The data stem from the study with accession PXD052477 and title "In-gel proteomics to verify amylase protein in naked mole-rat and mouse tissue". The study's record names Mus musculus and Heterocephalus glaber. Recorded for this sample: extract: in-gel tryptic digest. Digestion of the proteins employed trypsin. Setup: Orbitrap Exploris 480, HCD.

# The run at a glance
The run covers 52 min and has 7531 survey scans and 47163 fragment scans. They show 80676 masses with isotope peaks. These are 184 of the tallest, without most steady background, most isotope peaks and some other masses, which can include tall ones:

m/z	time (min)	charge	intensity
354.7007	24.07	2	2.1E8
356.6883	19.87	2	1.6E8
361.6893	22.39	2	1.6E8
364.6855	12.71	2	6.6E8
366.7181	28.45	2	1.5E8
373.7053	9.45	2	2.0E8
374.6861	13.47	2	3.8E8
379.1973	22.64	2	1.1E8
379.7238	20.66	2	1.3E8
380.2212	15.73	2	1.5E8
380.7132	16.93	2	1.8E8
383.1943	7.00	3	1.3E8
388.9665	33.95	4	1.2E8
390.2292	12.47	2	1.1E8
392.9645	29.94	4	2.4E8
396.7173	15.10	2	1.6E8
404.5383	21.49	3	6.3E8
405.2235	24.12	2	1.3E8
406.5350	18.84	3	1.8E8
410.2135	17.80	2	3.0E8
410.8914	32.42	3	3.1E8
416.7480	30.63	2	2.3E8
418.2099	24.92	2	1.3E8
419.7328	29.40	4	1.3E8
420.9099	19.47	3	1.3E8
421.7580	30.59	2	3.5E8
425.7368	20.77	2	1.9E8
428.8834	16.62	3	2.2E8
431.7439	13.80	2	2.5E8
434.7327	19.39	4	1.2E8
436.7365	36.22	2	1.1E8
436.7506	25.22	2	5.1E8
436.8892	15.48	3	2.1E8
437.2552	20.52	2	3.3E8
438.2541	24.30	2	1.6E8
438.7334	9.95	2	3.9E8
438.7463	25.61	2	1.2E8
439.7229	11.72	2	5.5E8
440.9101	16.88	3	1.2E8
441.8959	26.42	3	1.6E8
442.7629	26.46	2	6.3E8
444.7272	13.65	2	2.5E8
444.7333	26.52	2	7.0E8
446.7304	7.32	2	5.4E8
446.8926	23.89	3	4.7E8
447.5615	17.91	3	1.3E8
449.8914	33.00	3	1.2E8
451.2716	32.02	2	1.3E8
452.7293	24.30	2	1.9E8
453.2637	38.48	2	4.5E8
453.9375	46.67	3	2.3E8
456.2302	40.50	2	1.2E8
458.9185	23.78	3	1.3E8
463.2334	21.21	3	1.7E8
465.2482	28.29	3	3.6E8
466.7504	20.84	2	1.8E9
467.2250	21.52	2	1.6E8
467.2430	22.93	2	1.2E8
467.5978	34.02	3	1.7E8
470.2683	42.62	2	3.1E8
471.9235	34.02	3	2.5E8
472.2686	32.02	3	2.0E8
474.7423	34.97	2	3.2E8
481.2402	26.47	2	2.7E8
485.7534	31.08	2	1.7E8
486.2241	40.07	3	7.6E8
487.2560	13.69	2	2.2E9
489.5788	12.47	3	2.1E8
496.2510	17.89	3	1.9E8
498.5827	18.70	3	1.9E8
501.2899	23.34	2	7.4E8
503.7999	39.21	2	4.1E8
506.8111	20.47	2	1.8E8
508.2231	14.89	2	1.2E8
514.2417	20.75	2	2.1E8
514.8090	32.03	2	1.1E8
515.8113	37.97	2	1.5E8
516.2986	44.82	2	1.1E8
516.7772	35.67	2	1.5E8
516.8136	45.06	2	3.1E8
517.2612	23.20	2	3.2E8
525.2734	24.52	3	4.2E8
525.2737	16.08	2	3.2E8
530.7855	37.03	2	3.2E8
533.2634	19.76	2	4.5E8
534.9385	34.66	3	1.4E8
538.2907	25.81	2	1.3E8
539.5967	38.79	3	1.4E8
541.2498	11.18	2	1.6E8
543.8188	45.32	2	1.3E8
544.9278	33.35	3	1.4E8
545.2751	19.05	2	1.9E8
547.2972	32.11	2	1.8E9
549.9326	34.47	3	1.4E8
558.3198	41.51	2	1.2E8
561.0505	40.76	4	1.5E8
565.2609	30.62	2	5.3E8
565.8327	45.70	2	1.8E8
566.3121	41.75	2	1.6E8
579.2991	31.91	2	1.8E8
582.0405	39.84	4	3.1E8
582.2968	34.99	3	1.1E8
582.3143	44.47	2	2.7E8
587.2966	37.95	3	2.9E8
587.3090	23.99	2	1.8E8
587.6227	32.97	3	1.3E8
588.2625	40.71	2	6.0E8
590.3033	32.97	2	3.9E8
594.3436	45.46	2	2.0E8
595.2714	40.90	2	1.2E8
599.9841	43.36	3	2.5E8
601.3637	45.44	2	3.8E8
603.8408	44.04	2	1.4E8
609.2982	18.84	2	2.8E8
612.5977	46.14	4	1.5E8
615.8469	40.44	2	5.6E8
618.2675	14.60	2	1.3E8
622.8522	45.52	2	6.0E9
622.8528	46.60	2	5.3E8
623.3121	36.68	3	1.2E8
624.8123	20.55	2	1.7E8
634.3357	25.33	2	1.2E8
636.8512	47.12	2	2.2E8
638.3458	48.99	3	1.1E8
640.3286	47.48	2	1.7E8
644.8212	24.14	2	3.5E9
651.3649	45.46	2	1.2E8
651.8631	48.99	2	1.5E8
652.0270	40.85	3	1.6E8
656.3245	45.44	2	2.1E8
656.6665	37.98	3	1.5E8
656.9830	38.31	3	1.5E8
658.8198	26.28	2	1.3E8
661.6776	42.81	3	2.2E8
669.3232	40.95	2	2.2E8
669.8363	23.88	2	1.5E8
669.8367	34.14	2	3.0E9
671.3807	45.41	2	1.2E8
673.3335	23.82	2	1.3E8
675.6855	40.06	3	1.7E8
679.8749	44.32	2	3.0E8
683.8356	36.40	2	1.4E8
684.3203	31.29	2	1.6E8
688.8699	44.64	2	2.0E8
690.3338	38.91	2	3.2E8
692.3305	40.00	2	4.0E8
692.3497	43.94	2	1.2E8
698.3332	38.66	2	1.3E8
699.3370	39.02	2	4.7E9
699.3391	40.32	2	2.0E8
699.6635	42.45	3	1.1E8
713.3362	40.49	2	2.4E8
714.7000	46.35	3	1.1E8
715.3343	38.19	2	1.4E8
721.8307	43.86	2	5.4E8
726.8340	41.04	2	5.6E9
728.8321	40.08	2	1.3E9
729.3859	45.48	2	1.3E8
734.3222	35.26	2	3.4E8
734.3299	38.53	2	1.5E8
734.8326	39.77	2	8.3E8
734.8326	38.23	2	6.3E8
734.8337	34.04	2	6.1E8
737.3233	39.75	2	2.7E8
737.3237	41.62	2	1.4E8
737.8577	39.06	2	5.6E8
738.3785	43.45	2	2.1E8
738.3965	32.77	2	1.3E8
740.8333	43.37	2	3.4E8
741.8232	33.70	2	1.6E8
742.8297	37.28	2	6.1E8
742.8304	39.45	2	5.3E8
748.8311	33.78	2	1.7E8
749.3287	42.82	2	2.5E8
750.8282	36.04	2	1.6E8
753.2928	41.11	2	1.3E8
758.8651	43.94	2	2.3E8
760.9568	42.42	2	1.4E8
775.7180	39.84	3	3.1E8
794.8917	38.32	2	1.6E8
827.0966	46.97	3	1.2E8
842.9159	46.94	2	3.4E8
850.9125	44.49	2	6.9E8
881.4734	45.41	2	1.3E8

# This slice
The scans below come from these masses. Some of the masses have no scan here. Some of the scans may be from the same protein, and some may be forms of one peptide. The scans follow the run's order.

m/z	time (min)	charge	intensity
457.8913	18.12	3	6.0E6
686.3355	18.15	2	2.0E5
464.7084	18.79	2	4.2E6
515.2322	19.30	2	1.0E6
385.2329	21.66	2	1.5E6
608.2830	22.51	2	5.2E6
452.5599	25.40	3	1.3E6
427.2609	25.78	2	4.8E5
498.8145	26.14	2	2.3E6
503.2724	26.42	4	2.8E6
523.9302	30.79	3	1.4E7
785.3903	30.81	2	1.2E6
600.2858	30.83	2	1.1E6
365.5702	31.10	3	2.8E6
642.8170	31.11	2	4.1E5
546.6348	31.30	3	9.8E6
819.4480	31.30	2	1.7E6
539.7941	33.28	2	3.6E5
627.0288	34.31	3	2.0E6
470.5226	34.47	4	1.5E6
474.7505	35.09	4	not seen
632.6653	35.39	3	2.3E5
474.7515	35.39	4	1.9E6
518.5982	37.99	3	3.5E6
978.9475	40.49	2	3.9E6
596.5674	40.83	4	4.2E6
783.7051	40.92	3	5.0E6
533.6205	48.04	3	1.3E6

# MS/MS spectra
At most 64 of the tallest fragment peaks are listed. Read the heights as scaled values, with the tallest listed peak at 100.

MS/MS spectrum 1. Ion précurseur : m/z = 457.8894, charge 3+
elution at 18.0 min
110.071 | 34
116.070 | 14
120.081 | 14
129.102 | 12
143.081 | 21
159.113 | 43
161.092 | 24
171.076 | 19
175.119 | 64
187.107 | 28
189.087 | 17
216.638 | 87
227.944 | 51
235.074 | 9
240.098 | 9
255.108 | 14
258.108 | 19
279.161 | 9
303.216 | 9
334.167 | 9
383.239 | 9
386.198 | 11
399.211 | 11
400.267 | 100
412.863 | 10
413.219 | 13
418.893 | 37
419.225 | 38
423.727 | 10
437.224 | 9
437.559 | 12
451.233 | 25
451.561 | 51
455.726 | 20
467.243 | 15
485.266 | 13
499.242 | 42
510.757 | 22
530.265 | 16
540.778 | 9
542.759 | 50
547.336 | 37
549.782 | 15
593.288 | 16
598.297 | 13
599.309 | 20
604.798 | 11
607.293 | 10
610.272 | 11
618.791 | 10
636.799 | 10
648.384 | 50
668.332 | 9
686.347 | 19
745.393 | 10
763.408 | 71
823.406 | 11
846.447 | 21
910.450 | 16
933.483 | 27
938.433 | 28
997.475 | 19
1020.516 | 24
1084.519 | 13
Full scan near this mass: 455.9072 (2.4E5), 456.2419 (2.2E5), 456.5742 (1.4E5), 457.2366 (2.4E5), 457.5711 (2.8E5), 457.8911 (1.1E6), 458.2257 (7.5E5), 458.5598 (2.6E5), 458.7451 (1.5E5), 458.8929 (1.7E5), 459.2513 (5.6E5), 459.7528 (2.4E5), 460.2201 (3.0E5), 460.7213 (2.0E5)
Top candidate: VSTSSM[Oxidation]DTFPKR
Conf.: very strong
From: Hydroxymethylglutaryl-CoA lyase, mitochondrial (Hmgcl, G5BHY0, Heterocephalus glaber)
Peak annotations:
* 120.08 = immonium F
* 159.11 = a2
* 161.09 = internal-ST-CO
* 171.08 = internal-ST-H2O
* 175.12 = y1
* 187.11 = b2
* 189.09 = internal-ST
* 235.07 = internal-SM[Oxidation]
* 303.22 = y2
* 383.24 = y3-NH3
* 400.27 = y3
* 423.73 = y7-CH4SO^2
* 455.73 = y7^2
* 467.24 = y8-CH4SO^2
* 499.24 = y8^2
* 510.76 = y9-CH4SO^2
* 542.76 = y9^2
* 547.34 = y4
* 593.29 = y10^2
* 604.80 = y11-CH4SO^2
* 636.80 = y11^2
* 648.38 = y5
* 745.39 = y6-H2O
* 763.41 = y6
* 846.45 = y7-CH4SO
* 910.45 = y7
* 933.48 = y8-CH4SO
* 997.48 = y8
* 1020.52 = y9-CH4SO
* 1084.52 = y9

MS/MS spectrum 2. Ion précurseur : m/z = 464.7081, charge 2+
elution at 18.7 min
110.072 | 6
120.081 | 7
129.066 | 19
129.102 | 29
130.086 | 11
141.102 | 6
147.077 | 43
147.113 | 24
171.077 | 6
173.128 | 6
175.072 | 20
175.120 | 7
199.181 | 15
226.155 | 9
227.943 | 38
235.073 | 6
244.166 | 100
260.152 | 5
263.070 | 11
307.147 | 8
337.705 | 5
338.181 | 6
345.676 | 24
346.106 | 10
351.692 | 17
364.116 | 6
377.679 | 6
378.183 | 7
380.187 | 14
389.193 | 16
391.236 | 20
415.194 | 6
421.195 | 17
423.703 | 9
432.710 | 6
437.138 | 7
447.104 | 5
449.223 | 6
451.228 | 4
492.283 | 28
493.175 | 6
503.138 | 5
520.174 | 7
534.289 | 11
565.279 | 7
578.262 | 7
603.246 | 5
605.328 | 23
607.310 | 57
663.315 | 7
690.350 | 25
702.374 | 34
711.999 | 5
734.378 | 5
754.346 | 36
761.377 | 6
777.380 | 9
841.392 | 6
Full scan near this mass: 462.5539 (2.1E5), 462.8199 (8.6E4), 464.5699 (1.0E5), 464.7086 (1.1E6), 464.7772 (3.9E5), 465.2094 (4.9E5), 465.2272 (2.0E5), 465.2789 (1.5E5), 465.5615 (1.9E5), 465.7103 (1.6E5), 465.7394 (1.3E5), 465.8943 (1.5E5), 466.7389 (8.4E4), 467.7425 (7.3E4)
Top candidate: SSM[Oxidation]DTFPK
Conf.: very strong
From: Hydroxymethylglutaryl-CoA lyase, mitochondrial (Hmgcl, G5BHY0, Heterocephalus glaber)
Peak annotations:
* 120.08 = immonium F
* 129.10 = y1-H2O
* 130.09 = y1-NH3
* 147.08 = a2
* 147.11 = y1
* 175.07 = b2
* 226.16 = y2-H2O
* 244.17 = y2
* 263.07 = internal-M[Oxidation]D
* 345.68 = y6-CH4SO^2
* 346.11 = internal-M[Oxidation]DT-H2O
* 364.12 = internal-M[Oxidation]DT
* 377.68 = y6^2
* 389.19 = y7-CH4SO^2
* 391.24 = y3
* 421.20 = y7^2
* 432.71 = p-CH4SO^2
* 437.14 = b4
* 492.28 = y4
* 520.17 = b5-H2O
* 607.31 = y5
* 690.35 = y6-CH4SO
* 754.35 = y6
* 777.38 = y7-CH4SO
* 841.39 = y7

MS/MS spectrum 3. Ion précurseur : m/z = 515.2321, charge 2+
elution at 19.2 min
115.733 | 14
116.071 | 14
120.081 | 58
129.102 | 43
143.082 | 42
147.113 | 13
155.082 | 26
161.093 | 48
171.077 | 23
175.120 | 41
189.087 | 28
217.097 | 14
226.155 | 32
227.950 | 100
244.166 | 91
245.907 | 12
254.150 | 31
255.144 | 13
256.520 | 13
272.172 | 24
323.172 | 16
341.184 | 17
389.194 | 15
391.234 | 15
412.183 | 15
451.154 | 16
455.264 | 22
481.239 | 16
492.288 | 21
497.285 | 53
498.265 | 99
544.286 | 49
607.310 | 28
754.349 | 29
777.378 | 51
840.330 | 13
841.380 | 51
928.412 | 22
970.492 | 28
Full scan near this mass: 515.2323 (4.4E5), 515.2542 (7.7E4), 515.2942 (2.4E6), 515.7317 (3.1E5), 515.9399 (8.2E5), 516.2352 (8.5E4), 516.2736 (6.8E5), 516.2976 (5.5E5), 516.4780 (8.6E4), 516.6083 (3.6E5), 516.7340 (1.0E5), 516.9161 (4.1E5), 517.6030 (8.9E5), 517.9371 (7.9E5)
Compared with scan 2, the neutral mass is about 101.05 Da heavier. Recurring here: that scan's y1, y2, y3, y4, y5, y6 and y7.
Top candidate: TSSM[Oxidation]DTFPK
Conf.: very strong
From: Hydroxymethylglutaryl-CoA lyase, mitochondrial (Hmgcl, G5BHY0, Heterocephalus glaber)
Peak annotations:
* 120.08 = immonium F
* 129.10 = y1-H2O
* 147.11 = y1
* 161.09 = a2
* 171.08 = b2-H2O
* 189.09 = b2
* 226.16 = y2-H2O
* 244.17 = y2
* 391.23 = y3
* 412.18 = y7-H2O^2
* 451.15 = internal-SM[Oxidation]DT
* 492.29 = y4
* 607.31 = y5
* 754.35 = y6
* 777.38 = y7-CH4SO
* 841.38 = y7
* 928.41 = y8

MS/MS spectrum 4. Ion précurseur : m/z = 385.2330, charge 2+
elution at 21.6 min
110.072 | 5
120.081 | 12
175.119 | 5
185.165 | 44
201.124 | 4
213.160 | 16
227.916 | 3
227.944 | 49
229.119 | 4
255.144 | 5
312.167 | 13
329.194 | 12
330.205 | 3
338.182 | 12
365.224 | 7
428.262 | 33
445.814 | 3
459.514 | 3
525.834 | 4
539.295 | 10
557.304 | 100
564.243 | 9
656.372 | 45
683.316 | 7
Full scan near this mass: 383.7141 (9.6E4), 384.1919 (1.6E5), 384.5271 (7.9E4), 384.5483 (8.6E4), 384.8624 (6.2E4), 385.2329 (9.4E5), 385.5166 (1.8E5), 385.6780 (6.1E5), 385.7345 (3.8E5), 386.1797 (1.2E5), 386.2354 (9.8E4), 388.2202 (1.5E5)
Top candidate: IVEVGPR
Conf.: very strong
From: Hydroxymethylglutaryl-CoA lyase, mitochondrial (Hmgcl, G5BHY0, Heterocephalus glaber) (or a close relative)
Peak annotations:
* 175.12 = y1
* 185.17 = a2
* 201.12 = internal-VE-CO
* 213.16 = b2
* 229.12 = internal-VE
* 255.14 = y2-NH3
* 312.17 = y3-NH3
* 329.19 = y3
* 428.26 = y4
* 539.30 = y5-H2O
* 557.30 = y5
* 656.37 = y6

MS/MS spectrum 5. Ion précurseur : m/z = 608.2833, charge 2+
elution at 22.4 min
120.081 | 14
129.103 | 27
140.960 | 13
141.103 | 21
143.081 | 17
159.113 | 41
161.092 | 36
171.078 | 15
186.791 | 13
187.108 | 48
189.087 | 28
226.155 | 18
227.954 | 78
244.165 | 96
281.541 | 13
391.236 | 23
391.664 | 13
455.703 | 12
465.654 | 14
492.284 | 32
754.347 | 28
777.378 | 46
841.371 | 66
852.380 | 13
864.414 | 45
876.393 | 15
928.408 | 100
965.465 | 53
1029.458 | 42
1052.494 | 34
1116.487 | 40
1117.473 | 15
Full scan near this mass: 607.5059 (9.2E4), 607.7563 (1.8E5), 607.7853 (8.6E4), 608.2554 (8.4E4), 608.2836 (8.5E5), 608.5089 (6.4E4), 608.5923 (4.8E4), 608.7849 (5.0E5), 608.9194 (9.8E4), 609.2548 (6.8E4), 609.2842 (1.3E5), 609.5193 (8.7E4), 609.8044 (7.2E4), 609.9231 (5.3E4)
Relative to scan 1, the neutral mass is about 156.09 Da lighter. The peaks in common include scan 1's b2. Moved by the same mass: scan 1's y3 to 244.17 (y2 here), y4 to 391.24 (y3 here), y5 to 492.28 (y4 here), y7 to 754.35 (y6 here), y8 to 841.37 (y7 here).
Top candidate: VSTSSM[Oxidation]DTFPK
Conf.: very strong
From: Hydroxymethylglutaryl-CoA lyase, mitochondrial (Hmgcl, G5BHY0, Heterocephalus glaber)
Peak annotations:
* 120.08 = immonium F
* 129.10 = y1-H2O
* 159.11 = a2
* 161.09 = internal-ST-CO
* 171.08 = internal-ST-H2O
* 187.11 = b2
* 189.09 = internal-ST
* 226.16 = y2-H2O
* 244.17 = y2
* 391.24 = y3
* 455.70 = y8-H2O^2
* 492.28 = y4
* 754.35 = y6
* 777.38 = y7-CH4SO
* 841.37 = y7
* 864.41 = y8-CH4SO
* 928.41 = y8
* 965.47 = y9-CH4SO
* 1029.46 = y9
* 1052.49 = y10-CH4SO
* 1116.49 = y10

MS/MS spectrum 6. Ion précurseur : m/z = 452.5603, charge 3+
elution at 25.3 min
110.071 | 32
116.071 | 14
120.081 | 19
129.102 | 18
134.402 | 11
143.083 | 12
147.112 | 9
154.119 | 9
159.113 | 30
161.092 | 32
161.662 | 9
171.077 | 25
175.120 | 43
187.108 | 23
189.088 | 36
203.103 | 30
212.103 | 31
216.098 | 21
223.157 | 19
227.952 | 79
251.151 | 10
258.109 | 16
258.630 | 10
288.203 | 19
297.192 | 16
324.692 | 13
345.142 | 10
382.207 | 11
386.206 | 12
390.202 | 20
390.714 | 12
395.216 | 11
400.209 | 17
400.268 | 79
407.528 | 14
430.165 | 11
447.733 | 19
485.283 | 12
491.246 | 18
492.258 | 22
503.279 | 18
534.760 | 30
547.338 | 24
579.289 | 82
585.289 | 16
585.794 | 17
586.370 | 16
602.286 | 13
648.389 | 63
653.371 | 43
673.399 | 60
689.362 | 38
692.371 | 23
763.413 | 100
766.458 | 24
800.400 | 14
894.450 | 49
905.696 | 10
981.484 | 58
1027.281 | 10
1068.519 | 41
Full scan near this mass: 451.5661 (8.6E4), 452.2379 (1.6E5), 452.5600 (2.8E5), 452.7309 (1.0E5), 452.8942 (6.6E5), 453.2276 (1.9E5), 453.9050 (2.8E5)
Relative to scan 1, the neutral mass is about 15.99 Da lighter. The peaks in common include scan 1's b2, y1, y3, y4, y5 and y6. Moved by the same mass, divided by the ion's charge: scan 1's y7 to 894.45, y7^2 to 447.73, y8 to 981.48, y8^2 to 491.25, y9 to 1068.52.
Top candidate: VSTSSMDTFPKR
Conf.: very strong
From: Hydroxymethylglutaryl-CoA lyase, mitochondrial (Hmgcl, G5BHY0, Heterocephalus glaber)
Peak annotations:
* 120.08 = immonium F
* 159.11 = a2
* 175.12 = y1
* 187.11 = b2
* 324.69 = y5^2
* 382.21 = y6^2
* 400.27 = y3
* 447.73 = y7^2
* 491.25 = y8^2
* 534.76 = y9^2
* 547.34 = y4
* 585.29 = y10^2
* 585.79 = y10^2 M+1
* 648.39 = y5
* 763.41 = y6
* 894.45 = y7
* 981.48 = y8
* 1068.52 = y9

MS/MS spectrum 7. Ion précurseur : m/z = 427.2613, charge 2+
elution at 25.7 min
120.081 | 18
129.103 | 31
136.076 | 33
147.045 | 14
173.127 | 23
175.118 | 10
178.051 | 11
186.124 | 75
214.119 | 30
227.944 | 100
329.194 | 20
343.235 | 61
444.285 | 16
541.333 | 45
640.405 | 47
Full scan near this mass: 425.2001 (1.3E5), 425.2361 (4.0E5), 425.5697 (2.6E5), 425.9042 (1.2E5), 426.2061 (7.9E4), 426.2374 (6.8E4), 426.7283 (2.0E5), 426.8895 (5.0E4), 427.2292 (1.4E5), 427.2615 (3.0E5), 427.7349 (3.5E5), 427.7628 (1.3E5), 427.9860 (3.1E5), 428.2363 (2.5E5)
Top candidate: NVVPTPVK
Conf.: very strong
From: Hydroxymethylglutaryl-CoA lyase, mitochondrial (Hmgcl, G5BHY0, Heterocephalus glaber)
Peak annotations:
* 129.10 = y1-H2O
* 186.12 = a2
* 214.12 = b2
* 343.24 = y3
* 444.29 = y4
* 541.33 = y5
* 640.41 = y6

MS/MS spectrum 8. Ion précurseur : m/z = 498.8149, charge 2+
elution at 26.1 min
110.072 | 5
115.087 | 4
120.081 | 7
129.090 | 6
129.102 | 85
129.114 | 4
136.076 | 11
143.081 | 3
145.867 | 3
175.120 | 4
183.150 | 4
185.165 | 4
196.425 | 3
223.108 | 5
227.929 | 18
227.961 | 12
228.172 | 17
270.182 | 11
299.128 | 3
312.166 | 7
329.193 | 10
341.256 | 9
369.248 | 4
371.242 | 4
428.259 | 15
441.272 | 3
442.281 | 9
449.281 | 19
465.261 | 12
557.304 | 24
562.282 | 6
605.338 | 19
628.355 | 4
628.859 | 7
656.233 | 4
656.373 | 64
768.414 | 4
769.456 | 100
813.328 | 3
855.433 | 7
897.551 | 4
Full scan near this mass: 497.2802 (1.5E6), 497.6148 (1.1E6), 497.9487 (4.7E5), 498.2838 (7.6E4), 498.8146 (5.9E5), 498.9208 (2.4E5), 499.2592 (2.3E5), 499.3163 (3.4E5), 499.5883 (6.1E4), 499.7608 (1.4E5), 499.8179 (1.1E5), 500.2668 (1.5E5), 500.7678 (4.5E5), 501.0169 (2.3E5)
Compared with scan 4, the neutral mass is about 227.16 Da heavier. Shared peaks include scan 4's y1, y3, y4, y5 and y6.
Top candidate: VKIVEVGPR
Conf.: very strong
From: Hydroxymethylglutaryl-CoA lyase, mitochondrial (Hmgcl, G5BHY0, Heterocephalus glaber) (or a close relative)
Peak annotations:
* 129.11 = immonium R
* 175.12 = y1
* 228.17 = b2
* 312.17 = y3-NH3
* 329.19 = y3
* 341.26 = b3
* 428.26 = y4
* 441.27 = internal-IVEV
* 449.28 = y8^2
* 557.30 = y5
* 656.37 = y6
* 769.46 = y7
* 897.55 = y8

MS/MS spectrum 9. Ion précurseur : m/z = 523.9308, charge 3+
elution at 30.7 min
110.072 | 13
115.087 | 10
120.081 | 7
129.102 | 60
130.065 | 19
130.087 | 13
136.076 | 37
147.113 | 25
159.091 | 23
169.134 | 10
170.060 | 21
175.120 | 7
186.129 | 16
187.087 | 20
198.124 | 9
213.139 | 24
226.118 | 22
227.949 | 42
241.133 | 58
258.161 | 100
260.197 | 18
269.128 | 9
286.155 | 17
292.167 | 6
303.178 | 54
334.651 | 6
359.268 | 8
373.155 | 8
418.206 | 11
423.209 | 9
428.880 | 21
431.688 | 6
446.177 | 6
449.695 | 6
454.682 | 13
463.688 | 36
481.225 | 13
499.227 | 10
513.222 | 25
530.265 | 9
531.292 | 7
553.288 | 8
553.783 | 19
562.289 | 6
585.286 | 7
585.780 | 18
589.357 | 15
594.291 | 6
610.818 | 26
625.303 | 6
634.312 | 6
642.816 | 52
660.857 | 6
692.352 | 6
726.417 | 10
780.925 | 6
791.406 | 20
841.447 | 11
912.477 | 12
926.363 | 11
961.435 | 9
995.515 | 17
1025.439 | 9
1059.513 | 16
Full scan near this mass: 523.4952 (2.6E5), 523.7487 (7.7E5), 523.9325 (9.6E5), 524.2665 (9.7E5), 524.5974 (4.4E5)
Top candidate: WVPQM[Oxidation]ADHTEVLK
Conf.: very strong
From: Hydroxymethylglutaryl-CoA lyase, mitochondrial (Hmgcl, G5BHY0, Heterocephalus glaber)
Peak annotations:
* 110.07 = immonium H
* 129.10 = y1-H2O
* 130.09 = y1-NH3
* 147.11 = y1
* 159.09 = immonium W
* 258.16 = a2
* 260.20 = y2
* 286.16 = b2
* 359.27 = y3
* 373.16 = internal-PQM[Oxidation]
* 428.88 = y11^3
* 530.27 = y9^2
* 562.29 = y10-CH4SO^2
* 585.29 = y10-H2O^2
* 585.78 = y10-NH3^2
* 589.36 = y5
* 594.29 = y10^2
* 610.82 = y11-CH4SO^2
* 642.82 = y11^2
* 692.35 = y12^2
* 726.42 = y6
* 841.45 = y7
* 912.48 = y8
* 995.52 = y9-CH4SO
* 1059.51 = y9

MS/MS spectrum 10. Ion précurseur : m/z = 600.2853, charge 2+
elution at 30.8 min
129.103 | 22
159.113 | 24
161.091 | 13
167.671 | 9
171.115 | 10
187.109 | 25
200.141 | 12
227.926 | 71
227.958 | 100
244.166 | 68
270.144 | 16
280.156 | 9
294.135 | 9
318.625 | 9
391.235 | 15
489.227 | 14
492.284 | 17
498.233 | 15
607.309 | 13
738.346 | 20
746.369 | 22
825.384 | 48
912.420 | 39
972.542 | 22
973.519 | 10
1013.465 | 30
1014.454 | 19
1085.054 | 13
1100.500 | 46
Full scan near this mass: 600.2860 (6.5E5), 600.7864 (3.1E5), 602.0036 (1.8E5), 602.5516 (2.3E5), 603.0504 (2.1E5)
Against scan 5, this peptide measures about 16.00 Da lighter. The peaks in common include that scan's b2, y2, y3 and y4. Shifted by that mass: scan 5's y6 to 738.35, y7 to 825.38, y8 to 912.42, y9 to 1013.47, y10 to 1100.50.
Top candidate: VSTSSMDTFPK
Conf.: very strong
From: Hydroxymethylglutaryl-CoA lyase, mitochondrial (Hmgcl, G5BHY0, Heterocephalus glaber)
Peak annotations:
* 129.10 = y1-H2O
* 159.11 = a2
* 187.11 = b2
* 244.17 = y2
* 270.14 = b3-H2O
* 391.24 = y3
* 492.28 = y4
* 498.23 = y9-H2O^2
* 607.31 = y5
* 738.35 = y6
* 825.38 = y7
* 912.42 = y8
* 1013.47 = y9
* 1100.50 = y10

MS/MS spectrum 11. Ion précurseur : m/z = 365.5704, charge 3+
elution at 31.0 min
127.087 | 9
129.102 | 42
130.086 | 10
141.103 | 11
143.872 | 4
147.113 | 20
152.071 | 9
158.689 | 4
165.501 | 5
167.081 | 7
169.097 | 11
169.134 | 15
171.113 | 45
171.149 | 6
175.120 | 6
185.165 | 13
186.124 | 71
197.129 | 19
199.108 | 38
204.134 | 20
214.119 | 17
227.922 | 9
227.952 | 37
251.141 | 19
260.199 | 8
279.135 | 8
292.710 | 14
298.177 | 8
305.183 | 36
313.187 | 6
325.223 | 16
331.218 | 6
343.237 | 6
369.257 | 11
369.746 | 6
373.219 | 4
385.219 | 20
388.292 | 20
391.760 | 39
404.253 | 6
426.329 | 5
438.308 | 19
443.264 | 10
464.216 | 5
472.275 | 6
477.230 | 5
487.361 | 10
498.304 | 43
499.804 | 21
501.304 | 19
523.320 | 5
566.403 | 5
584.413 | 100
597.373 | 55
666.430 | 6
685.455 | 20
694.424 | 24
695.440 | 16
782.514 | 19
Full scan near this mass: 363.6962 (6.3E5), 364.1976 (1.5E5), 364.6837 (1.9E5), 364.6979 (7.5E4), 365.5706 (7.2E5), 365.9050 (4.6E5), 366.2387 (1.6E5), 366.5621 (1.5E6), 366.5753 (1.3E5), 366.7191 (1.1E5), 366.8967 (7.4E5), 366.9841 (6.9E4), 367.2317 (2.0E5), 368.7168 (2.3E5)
Compared with scan 7, the neutral mass is about 241.18 Da heavier. The peaks in common include scan 7's b2. Shifted by that mass: that scan's y3 to 584.41 (y5 here), y4 to 685.46 (y6 here), y5 to 782.51 (y7 here).
Top candidate: NVVPTPVKIK
Conf.: very strong
From: Hydroxymethylglutaryl-CoA lyase, mitochondrial (Hmgcl, G5BHY0, Heterocephalus glaber)
Peak annotations:
* 129.10 = y1-H2O
* 130.09 = y1-NH3
* 147.11 = y1
* 186.12 = a2
* 214.12 = b2
* 260.20 = y2
* 292.71 = y5^2
* 298.18 = internal-VPT
* 313.19 = b3
* 325.22 = internal-PVK
* 343.24 = y6^2
* 388.29 = y3
* 391.76 = y7^2
* 438.31 = internal-PVKI
* 487.36 = y4
* 523.32 = internal-PTPVK
* 584.41 = y5
* 685.46 = y6
* 782.51 = y7
Likely co-fragmented peptide: VIRLDPVTGK, 3+, precursor 366.56. Ions: y2 204.13, y3 305.18, y4 404.25, y5 501.30, b5 597.37, b6 694.42

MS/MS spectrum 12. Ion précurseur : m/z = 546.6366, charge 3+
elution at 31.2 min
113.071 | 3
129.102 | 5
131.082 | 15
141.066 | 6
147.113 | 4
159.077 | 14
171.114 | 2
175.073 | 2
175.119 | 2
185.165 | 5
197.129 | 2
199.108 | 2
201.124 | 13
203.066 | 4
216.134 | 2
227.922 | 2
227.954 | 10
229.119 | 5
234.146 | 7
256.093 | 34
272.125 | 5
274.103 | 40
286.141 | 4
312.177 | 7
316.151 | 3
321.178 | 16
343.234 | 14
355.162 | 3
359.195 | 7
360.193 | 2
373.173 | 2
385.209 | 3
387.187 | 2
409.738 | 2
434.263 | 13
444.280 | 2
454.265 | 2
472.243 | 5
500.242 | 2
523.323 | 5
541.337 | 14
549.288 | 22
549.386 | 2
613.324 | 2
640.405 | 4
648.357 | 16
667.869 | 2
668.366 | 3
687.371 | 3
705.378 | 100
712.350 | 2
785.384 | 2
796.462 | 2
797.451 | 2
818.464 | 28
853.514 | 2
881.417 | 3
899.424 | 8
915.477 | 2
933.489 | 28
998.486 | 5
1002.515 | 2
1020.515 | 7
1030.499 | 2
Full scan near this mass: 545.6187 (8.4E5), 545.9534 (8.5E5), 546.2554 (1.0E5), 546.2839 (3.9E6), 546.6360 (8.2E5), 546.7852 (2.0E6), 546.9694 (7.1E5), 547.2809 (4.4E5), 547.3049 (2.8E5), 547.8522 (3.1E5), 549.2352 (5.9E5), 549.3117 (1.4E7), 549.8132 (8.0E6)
Compared with scan 7, the neutral mass is about 784.38 Da heavier. Recurring here: scan 7's y3, y4, y5 and y6. Moved by the same mass: that scan's b2 to 998.49 (b9 here).
Top candidate: DGLQNEKNVVPTPVK
Conf.: very strong
From: Hydroxymethylglutaryl-CoA lyase, mitochondrial (Hmgcl, G5BHY0, Heterocephalus glaber)
Peak annotations:
* 129.10 = y1-H2O
* 147.11 = y1
* 286.14 = b3
* 343.23 = y3
* 444.28 = y4
* 523.32 = y5-H2O
* 541.34 = y5
* 549.29 = b10^2
* 640.41 = y6
* 667.87 = y12-H2O^2
* 668.37 = y12-NH3^2
* 785.38 = b7
* 853.51 = y8
* 881.42 = b8-H2O
* 899.42 = b8
* 998.49 = b9
Likely co-fragmented peptide: ASDLGVDLSSK, 2+, precursor 546.28. Ions: b2 159.08, y2 234.15, b3 274.10, y3 321.18, b4 387.19, y4 434.26, y6 648.36, y7 705.38, y8 818.46, y9 933.49

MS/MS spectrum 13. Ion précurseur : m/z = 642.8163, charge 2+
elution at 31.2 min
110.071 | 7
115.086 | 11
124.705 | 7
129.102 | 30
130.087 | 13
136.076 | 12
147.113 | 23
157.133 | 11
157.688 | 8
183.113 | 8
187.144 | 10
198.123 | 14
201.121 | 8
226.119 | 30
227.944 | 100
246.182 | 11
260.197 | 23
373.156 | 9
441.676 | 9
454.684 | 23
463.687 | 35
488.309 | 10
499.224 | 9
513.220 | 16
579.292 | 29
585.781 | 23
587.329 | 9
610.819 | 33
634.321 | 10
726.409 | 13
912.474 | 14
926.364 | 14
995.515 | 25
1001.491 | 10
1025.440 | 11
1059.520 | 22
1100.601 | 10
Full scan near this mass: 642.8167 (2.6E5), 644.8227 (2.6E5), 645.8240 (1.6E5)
Compared with scan 9, this peptide measures about 285.15 Da lighter. Shared peaks include that scan's y1, y2, y6, y8 and y9.
Top candidate: PQM[Oxidation]ADHTEVLK
Conf.: very strong
From: Hydroxymethylglutaryl-CoA lyase, mitochondrial (Hmgcl, G5BHY0, Heterocephalus glaber)
Peak annotations:
* 110.07 = immonium H
* 129.10 = y1-H2O
* 130.09 = y1-NH3
* 147.11 = y1
* 198.12 = a2
* 226.12 = b2
* 260.20 = y2
* 373.16 = b3
* 454.68 = b8-H2O^2
* 463.69 = b8^2
* 488.31 = y4
* 513.22 = b9^2
* 585.78 = y10-NH3^2
* 610.82 = p-CH4SO^2
* 726.41 = y6
* 912.47 = y8
* 926.36 = b8
* 995.52 = y9-CH4SO
* 1025.44 = b9
* 1059.52 = y9

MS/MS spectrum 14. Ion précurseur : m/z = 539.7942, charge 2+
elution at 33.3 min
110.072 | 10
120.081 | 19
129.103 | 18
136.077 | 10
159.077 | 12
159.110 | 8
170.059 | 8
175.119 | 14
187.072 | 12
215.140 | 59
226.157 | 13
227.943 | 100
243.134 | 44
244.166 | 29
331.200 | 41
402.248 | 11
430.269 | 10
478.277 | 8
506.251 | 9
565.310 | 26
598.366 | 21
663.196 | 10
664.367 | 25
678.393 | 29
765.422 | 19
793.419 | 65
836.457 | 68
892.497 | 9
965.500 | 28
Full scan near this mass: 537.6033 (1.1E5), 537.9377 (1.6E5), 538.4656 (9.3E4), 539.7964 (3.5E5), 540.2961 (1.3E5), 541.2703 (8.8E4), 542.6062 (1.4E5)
Top candidate: IEATSFVSPK
Conf.: very strong
From: Hydroxymethylglutaryl-CoA lyase, mitochondrial (Hmgcl, G5BHY0, Heterocephalus glaber)
Peak annotations:
* 120.08 = immonium F
* 129.10 = y1-H2O
* 215.14 = a2
* 226.16 = y2-H2O
* 243.13 = b2
* 244.17 = y2
* 331.20 = y3
* 430.27 = y4
* 664.37 = y6
* 765.42 = y7
* 836.46 = y8
* 965.50 = y9

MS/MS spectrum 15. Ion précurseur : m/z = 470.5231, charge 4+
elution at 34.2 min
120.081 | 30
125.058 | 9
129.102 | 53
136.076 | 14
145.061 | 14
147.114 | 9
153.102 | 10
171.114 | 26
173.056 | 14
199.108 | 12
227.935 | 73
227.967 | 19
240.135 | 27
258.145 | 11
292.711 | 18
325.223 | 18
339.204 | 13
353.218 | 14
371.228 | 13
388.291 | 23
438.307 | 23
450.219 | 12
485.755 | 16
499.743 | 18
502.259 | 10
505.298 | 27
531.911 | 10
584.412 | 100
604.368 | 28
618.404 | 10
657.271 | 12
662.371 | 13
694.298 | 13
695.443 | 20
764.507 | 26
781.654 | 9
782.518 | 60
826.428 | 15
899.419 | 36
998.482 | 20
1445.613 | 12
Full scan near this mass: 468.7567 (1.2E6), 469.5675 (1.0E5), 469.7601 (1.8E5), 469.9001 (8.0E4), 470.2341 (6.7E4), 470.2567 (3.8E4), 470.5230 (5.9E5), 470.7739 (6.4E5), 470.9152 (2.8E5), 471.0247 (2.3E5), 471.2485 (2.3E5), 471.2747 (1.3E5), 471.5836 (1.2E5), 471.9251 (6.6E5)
Compared with scan 12, this peptide measures about 241.18 Da heavier. The peaks in common include that scan's b8, b9 and y1. Moved by the same mass: that scan's y3 to 584.41 (y5 here), y5 to 782.52 (y7 here).
Top candidate: DGLQNEKNVVPTPVKIK
Conf.: very strong
From: Hydroxymethylglutaryl-CoA lyase, mitochondrial (Hmgcl, G5BHY0, Heterocephalus glaber)
Peak annotations:
* 129.10 = y1-H2O
* 145.06 = a2
* 147.11 = y1
* 171.11 = internal-GL
* 173.06 = b2
* 199.11 = internal-PT
* 258.15 = a3
* 292.71 = y5^2
* 325.22 = internal-PVK
* 388.29 = y3
* 438.31 = internal-PVKI
* 450.22 = b8^2
* 499.74 = b9^2
* 584.41 = y5
* 657.27 = b6
* 764.51 = y7-H2O
* 782.52 = y7
* 899.42 = b8
* 998.48 = b9

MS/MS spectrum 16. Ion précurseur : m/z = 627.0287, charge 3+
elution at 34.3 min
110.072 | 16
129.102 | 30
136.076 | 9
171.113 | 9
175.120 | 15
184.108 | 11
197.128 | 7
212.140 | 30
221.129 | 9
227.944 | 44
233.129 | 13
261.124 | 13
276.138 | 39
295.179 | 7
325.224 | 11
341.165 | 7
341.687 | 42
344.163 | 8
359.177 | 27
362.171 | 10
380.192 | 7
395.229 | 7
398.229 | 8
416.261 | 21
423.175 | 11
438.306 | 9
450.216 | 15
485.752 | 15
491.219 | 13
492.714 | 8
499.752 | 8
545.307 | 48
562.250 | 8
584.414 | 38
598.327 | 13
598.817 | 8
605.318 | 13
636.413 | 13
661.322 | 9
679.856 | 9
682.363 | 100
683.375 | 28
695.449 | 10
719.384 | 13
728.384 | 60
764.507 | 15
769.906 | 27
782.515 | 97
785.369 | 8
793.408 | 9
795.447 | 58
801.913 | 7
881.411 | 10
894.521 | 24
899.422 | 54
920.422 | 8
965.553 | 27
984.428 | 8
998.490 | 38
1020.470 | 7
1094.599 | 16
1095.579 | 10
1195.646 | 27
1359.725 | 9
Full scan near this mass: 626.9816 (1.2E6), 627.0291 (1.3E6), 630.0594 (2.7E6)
Same neutral mass as scan 15, at another charge and at about the same time. Recurring here: that scan's b8, b8^2, b9, b9^2, y5 and y7.
Top candidate: DGLQNEKNVVPTPVKIK
Conf.: strong
From: Hydroxymethylglutaryl-CoA lyase, mitochondrial (Hmgcl, G5BHY0, Heterocephalus glaber)
Peak annotations:
* 129.10 = y1-H2O
* 325.22 = internal-PVK
* 395.23 = internal-VPTP
* 438.31 = internal-PVKI
* 450.22 = b8^2
* 499.75 = b9^2
* 584.41 = y5
* 636.41 = internal-PTPVKI
* 764.51 = y7-H2O
* 782.52 = y7
* 881.41 = b8-H2O
* 899.42 = b8
* 998.49 = b9
Likely co-fragmented peptide: M[Oxidation]KM[Oxidation]PYTEAVIHEIQR, 3+, precursor 626.65. Ions: y1 175.12, b2 276.14, y3 416.26, b3 423.18, y4 545.31, y5 682.36, y6 795.45, y7 894.52, y8 965.55, y9 1094.60, y10 1195.65

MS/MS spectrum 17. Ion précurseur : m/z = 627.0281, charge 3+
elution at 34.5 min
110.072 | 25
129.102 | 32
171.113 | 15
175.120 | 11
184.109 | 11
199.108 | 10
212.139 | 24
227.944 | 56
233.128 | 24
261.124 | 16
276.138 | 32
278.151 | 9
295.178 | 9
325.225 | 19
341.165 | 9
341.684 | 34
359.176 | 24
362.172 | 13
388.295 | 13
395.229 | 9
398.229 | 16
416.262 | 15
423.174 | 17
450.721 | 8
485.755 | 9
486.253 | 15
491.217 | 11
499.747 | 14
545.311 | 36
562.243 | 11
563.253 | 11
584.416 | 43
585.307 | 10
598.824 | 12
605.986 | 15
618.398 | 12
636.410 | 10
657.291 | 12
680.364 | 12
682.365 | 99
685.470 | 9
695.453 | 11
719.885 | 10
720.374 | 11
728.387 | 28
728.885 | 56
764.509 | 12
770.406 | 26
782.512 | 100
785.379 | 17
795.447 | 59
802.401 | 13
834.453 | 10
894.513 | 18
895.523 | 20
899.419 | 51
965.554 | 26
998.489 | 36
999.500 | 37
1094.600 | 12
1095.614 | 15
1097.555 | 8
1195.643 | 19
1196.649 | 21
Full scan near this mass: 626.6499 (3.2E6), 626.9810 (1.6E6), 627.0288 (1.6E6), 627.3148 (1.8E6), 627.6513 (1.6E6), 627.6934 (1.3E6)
Same neutral mass as scan 15, in a different charge state and at about the same time. The peaks in common include that scan's b8, b9, b9^2, y3, y5 and y7.
Top candidate: DGLQNEKNVVPTPVKIK
Conf.: very strong
From: Hydroxymethylglutaryl-CoA lyase, mitochondrial (Hmgcl, G5BHY0, Heterocephalus glaber)
Peak annotations:
* 129.10 = y1-H2O
* 325.23 = internal-PVK
* 388.30 = y3
* 395.23 = internal-VPTP
* 499.75 = b9^2
* 584.42 = y5
* 636.41 = internal-PTPVKI
* 657.29 = b6
* 685.47 = y6
* 764.51 = y7-H2O
* 782.51 = y7
* 785.38 = b7
* 899.42 = b8
* 998.49 = b9
* 999.50 = b9 M+1
* 1097.56 = b10
Likely co-fragmented peptide: M[Oxidation]KM[Oxidation]PYTEAVIHEIQR, 3+, precursor 626.65. Ions: y1 175.12, b2 276.14, y3 416.26, b3 423.17, y5 682.37, y6 795.45, y7 894.51, y8 965.55, y9 1094.60, y10 1195.64

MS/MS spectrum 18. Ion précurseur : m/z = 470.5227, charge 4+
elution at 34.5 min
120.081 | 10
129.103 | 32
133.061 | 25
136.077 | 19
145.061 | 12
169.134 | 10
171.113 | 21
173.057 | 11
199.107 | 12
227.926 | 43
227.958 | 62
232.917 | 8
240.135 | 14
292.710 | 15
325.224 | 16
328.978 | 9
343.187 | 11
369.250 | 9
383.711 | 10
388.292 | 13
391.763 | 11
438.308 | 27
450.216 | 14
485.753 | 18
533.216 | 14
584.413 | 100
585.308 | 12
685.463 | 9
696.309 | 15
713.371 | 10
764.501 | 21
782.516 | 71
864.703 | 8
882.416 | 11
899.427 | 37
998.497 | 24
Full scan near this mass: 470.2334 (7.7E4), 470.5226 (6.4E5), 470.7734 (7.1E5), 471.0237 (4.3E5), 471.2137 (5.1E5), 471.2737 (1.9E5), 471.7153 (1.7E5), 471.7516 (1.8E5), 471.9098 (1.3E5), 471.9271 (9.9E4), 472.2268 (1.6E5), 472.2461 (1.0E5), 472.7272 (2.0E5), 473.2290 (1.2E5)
The same neutral mass as scan 17, in a different charge state and at about the same time. Shared peaks include scan 17's b8, b9, y3, y5, y6 and y7.
Top candidate: DGLQNEKNVVPTPVKIK
Conf.: strong
From: Hydroxymethylglutaryl-CoA lyase, mitochondrial (Hmgcl, G5BHY0, Heterocephalus glaber)
Peak annotations:
* 129.10 = y1-H2O
* 145.06 = a2
* 171.11 = internal-GL
* 173.06 = b2
* 199.11 = internal-PT
* 292.71 = y5^2
* 325.22 = internal-PVK
* 388.29 = y3
* 391.76 = y7^2
* 438.31 = internal-PVKI
* 450.22 = b8^2
* 584.41 = y5
* 685.46 = y6
* 764.50 = y7-H2O
* 782.52 = y7
* 899.43 = b8
* 998.50 = b9

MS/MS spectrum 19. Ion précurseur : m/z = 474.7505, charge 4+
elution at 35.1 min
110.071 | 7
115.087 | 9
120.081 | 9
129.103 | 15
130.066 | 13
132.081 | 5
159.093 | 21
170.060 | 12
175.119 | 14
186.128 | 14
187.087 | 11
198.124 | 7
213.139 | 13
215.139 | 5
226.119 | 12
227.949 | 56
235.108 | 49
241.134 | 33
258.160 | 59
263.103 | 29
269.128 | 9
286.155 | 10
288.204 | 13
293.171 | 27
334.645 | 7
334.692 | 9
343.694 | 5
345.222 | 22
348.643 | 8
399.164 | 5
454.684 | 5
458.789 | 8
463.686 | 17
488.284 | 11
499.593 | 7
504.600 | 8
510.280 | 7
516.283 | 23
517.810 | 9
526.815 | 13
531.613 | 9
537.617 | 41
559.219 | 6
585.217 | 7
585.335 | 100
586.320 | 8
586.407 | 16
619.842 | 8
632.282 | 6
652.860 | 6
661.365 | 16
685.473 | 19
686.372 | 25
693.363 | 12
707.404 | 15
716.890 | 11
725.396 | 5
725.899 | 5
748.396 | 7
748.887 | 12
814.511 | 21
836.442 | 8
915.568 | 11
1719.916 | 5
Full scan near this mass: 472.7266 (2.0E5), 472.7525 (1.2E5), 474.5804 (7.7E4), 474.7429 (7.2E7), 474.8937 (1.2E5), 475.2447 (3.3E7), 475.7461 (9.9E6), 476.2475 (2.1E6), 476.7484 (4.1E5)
Relative to scan 9, this peptide measures about 326.20 Da heavier. Shared peaks include scan 9's b2. Moved by the same mass, divided by the ion's charge: that scan's y2 to 586.41 (y5 here), y3 to 685.47 (y6 here), y5 to 915.57 (y8 here), y9^2 to 693.36 (y12^2 here), y11^3 to 537.62 (y14^3 here).
Top candidate: WVPQM[Oxidation]ADHTEVLKGIR
Conf.: very strong
From: Hydroxymethylglutaryl-CoA lyase, mitochondrial (Hmgcl, G5BHY0, Heterocephalus glaber)
Peak annotations:
* 110.07 = immonium H
* 159.09 = immonium W
* 175.12 = y1
* 258.16 = a2
* 286.16 = b2
* 288.20 = y2
* 345.22 = y3
* 517.81 = y9-H2O^2
* 526.82 = y9^2
* 537.62 = y14^3
* 559.22 = internal-PQM[Oxidation]AD
* 586.41 = y5
* 619.84 = y11^2
* 661.37 = y12-CH4SO^2
* 685.47 = y6
* 693.36 = y12^2
* 748.40 = y13-H2O^2
* 748.89 = y13-NH3^2
* 814.51 = y7
* 915.57 = y8

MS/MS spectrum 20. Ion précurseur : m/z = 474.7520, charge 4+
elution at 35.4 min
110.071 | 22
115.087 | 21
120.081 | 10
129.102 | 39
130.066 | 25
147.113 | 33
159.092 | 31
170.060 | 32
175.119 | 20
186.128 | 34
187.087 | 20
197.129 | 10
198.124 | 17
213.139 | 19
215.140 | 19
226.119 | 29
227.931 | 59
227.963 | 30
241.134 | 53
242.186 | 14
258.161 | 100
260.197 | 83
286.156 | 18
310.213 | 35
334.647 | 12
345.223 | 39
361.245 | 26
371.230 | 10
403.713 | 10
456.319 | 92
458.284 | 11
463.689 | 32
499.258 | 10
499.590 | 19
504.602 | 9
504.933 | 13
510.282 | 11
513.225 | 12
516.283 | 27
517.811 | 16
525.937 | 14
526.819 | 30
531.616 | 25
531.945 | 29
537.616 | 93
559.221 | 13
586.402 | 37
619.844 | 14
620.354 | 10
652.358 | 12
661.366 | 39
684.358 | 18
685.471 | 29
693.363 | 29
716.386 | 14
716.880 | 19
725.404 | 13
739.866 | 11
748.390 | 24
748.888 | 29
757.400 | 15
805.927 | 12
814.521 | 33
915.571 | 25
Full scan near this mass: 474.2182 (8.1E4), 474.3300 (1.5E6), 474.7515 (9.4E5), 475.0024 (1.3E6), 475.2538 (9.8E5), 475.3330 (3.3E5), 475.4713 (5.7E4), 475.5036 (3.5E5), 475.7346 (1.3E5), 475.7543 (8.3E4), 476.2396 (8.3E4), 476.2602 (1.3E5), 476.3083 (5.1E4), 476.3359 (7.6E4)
The same precursor as scan 19 and at about the same time. Shared peaks include scan 19's y5, y6, y7, y8, y9^2, y11^2, y12^2 and y14^3.
Top candidate: WVPQM[Oxidation]ADHTEVLKGIR
Conf.: very strong
From: Hydroxymethylglutaryl-CoA lyase, mitochondrial (Hmgcl, G5BHY0, Heterocephalus glaber)
Peak annotations:
* 110.07 = immonium H
* 159.09 = immonium W
* 175.12 = y1
* 258.16 = a2
* 286.16 = b2
* 345.22 = y3
* 458.28 = y8^2
* 517.81 = y9-H2O^2
* 526.82 = y9^2
* 537.62 = y14^3
* 559.22 = internal-PQM[Oxidation]AD
* 586.40 = y5
* 619.84 = y11^2
* 661.37 = y12-CH4SO^2
* 684.36 = y12-H2O^2
* 685.47 = y6
* 693.36 = y12^2
* 748.39 = y13-H2O^2
* 748.89 = y13-NH3^2
* 757.40 = y13^2
* 805.93 = y14^2
* 814.52 = y7
* 915.57 = y8

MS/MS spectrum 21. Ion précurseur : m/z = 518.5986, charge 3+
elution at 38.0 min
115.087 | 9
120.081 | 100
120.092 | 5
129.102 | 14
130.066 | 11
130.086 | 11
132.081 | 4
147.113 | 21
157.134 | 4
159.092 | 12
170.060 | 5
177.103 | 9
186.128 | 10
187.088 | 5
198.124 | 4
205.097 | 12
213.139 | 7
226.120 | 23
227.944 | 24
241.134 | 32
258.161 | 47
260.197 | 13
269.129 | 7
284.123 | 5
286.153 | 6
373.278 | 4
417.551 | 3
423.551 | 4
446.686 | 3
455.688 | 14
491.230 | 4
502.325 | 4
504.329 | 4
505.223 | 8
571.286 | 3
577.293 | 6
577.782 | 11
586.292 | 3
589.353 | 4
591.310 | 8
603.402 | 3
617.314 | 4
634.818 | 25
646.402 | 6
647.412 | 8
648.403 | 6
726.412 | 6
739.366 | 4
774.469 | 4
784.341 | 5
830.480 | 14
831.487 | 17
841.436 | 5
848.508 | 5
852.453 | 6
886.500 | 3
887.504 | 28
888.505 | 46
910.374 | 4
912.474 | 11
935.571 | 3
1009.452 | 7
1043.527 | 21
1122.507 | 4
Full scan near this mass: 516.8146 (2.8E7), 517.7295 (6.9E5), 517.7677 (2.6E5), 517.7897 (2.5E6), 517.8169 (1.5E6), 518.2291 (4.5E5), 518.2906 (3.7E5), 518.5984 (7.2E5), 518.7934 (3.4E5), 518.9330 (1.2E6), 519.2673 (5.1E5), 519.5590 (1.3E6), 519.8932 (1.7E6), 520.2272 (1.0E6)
Compared with scan 9, the neutral mass is about 16.00 Da lighter. Recurring here: that scan's b2, y1, y2, y5, y6, y7 and y8. Moved by the same mass, divided by the ion's charge: that scan's y9 to 1043.53, y10^2 to 586.29, y11^2 to 634.82, y11^3 to 423.55.
Top candidate: WVPQMADHTEVLK
Conf.: very strong
From: Hydroxymethylglutaryl-CoA lyase, mitochondrial (Hmgcl, G5BHY0, Heterocephalus glaber)
Peak annotations:
* 129.10 = y1-H2O
* 130.09 = y1-NH3
* 147.11 = y1
* 159.09 = immonium W
* 258.16 = a2
* 260.20 = y2
* 286.15 = b2
* 423.55 = y11^3
* 577.29 = y10-H2O^2
* 577.78 = y10-NH3^2
* 586.29 = y10^2
* 589.35 = y5
* 634.82 = y11^2
* 726.41 = y6
* 841.44 = y7
* 912.47 = y8
* 1043.53 = y9

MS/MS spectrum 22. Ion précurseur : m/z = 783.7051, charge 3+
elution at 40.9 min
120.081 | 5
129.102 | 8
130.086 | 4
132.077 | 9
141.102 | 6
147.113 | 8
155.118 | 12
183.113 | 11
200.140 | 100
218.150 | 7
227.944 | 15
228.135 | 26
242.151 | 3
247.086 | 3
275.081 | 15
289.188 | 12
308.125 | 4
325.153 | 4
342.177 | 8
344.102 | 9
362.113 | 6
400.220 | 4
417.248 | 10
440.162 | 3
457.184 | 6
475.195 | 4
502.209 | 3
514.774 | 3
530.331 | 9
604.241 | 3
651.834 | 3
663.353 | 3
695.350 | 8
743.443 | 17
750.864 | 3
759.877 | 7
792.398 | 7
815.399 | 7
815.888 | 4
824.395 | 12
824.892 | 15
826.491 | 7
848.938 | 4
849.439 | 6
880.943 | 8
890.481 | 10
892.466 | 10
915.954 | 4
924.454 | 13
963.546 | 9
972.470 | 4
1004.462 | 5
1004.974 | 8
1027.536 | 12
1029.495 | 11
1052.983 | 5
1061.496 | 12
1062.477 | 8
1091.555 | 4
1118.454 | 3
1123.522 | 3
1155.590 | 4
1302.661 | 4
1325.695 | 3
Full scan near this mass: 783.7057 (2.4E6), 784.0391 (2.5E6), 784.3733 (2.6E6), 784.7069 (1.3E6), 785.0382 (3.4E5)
Top candidate: NINC[Carbamidomethyl]SIEESFQHM[Oxidation]GGVLQAAK
Conf.: very strong
From: Hydroxymethylglutaryl-CoA lyase, mitochondrial (Hmgcl, G5BHY0, Heterocephalus glaber)
Peak annotations:
* 120.08 = immonium F
* 129.10 = y1-H2O
* 130.09 = y1-NH3
* 147.11 = y1
* 200.14 = a2
* 218.15 = y2
* 228.14 = b2
* 242.15 = internal-LQ
* 247.09 = internal-NC[Carbamidomethyl]-CO
* 275.08 = internal-NC[Carbamidomethyl]
* 289.19 = y3
* 325.15 = b3-NH3
* 342.18 = b3
* 344.10 = internal-NC[Carbamidomethyl]S-H2O
* 362.11 = internal-NC[Carbamidomethyl]S
* 400.22 = y4-NH3
* 417.25 = y4
* 475.20 = internal-INC[Carbamidomethyl]S
* 502.21 = b4
* 530.33 = y5
* 651.83 = y12^2
* 663.35 = y13-CH4SO^2
* 695.35 = y13^2
* 743.44 = y8
* 750.86 = y14-H2O^2
* 759.88 = y14^2
* 792.40 = y15-CH4SO^2
* 815.40 = y15-H2O^2
* 815.89 = y15-NH3^2
* 824.40 = y15^2
* 824.89 = y15^2 M+1
* 848.94 = y16-CH4SO^2
* 849.44 = y16-CH4SO^2 M+1
* 880.94 = y16^2
* 890.48 = y9
* 915.95 = y17-NH3^2
* 924.45 = y17^2
* 972.47 = y18-CH4SO^2
* 1004.46 = y18^2
* 1027.54 = y10
* 1029.50 = y19-CH4SO^2
* 1052.98 = y19-NH3^2
* 1061.50 = y19^2
* 1155.59 = y11
* 1302.66 = y12
* 1325.70 = y13-CH4SO

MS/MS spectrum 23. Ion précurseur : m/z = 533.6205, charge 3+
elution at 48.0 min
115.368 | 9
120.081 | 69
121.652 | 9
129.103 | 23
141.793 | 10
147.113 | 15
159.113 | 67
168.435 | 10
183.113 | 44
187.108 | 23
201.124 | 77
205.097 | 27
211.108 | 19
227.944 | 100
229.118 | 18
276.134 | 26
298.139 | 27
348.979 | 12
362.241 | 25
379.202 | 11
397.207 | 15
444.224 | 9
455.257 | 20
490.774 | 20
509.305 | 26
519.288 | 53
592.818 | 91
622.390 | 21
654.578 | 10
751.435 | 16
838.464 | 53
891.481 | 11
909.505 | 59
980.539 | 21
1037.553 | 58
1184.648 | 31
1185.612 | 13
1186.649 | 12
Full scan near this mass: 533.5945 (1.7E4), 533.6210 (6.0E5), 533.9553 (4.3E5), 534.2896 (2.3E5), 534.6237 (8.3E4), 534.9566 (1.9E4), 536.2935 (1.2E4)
Top candidate: EVSVFGAASELFSKK
Conf.: very strong
From: Hydroxymethylglutaryl-CoA lyase, mitochondrial (Hmgcl, G5BHY0, Heterocephalus glaber)
Peak annotations:
* 120.08 = immonium F
* 129.10 = y1-H2O
* 147.11 = y1
* 159.11 = internal-VS-CO
* 187.11 = internal-VS
* 201.12 = a2
* 205.10 = internal-FG
* 211.11 = b2-H2O
* 229.12 = b2
* 276.13 = internal-FGA
* 298.14 = b3-H2O
* 362.24 = y3
* 397.21 = b4-H2O
* 455.26 = y8^2
* 490.77 = y9^2
* 509.31 = y4
* 519.29 = y10^2
* 592.82 = y11^2
* 622.39 = y5
* 751.44 = y6
* 838.46 = y7
* 891.48 = y8-H2O
* 909.51 = y8
* 980.54 = y9
* 1037.55 = y10
* 1184.65 = y11

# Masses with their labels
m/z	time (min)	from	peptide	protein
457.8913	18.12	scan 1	VSTSSM[Oxidation]DTFPKR	Hmgcl
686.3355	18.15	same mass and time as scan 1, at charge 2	VSTSSM[Oxidation]DTFPKR	Hmgcl
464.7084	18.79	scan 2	SSM[Oxidation]DTFPK	Hmgcl
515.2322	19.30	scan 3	TSSM[Oxidation]DTFPK	Hmgcl
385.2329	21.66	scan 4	IVEVGPR	Hmgcl (or a close relative)
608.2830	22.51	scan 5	VSTSSM[Oxidation]DTFPK	Hmgcl
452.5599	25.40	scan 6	VSTSSMDTFPKR	Hmgcl
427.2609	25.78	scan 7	NVVPTPVK	Hmgcl
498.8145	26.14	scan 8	VKIVEVGPR	Hmgcl (or a close relative)
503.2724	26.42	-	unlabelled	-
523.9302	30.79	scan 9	WVPQM[Oxidation]ADHTEVLK	Hmgcl
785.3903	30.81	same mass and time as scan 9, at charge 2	WVPQM[Oxidation]ADHTEVLK	Hmgcl
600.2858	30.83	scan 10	VSTSSMDTFPK	Hmgcl
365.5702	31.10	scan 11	NVVPTPVKIK	Hmgcl
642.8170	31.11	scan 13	PQM[Oxidation]ADHTEVLK	Hmgcl
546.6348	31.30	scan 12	DGLQNEKNVVPTPVK	Hmgcl
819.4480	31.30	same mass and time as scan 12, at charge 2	DGLQNEKNVVPTPVK	Hmgcl
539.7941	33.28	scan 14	IEATSFVSPK	Hmgcl
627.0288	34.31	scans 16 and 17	DGLQNEKNVVPTPVKIK	Hmgcl
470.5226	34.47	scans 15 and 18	DGLQNEKNVVPTPVKIK	Hmgcl
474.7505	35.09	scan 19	WVPQM[Oxidation]ADHTEVLKGIR	Hmgcl
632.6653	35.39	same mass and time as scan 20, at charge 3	WVPQM[Oxidation]ADHTEVLKGIR	Hmgcl
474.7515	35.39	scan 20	WVPQM[Oxidation]ADHTEVLKGIR	Hmgcl
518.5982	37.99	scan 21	WVPQMADHTEVLK	Hmgcl
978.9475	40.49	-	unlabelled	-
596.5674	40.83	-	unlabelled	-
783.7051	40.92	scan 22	NINC[Carbamidomethyl]SIEESFQHM[Oxidation]GGVLQAAK	Hmgcl
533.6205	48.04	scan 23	EVSVFGAASELFSKK	Hmgcl

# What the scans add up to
- Scans 1, 2, 3, 4, 5, 6, 7, 8, 9, 10, 11, 12, 13, 14, 15, 16, 17, 18, 19, 20, 21, 22 and 23: 16 peptides of Hydroxymethylglutaryl-CoA lyase, mitochondrial (Hmgcl, G5BHY0, Heterocephalus glaber). These scans cover residues 21-58, 71-96 and 123-158 of its 325 residues. 2 of the peptides could also come from a close relative.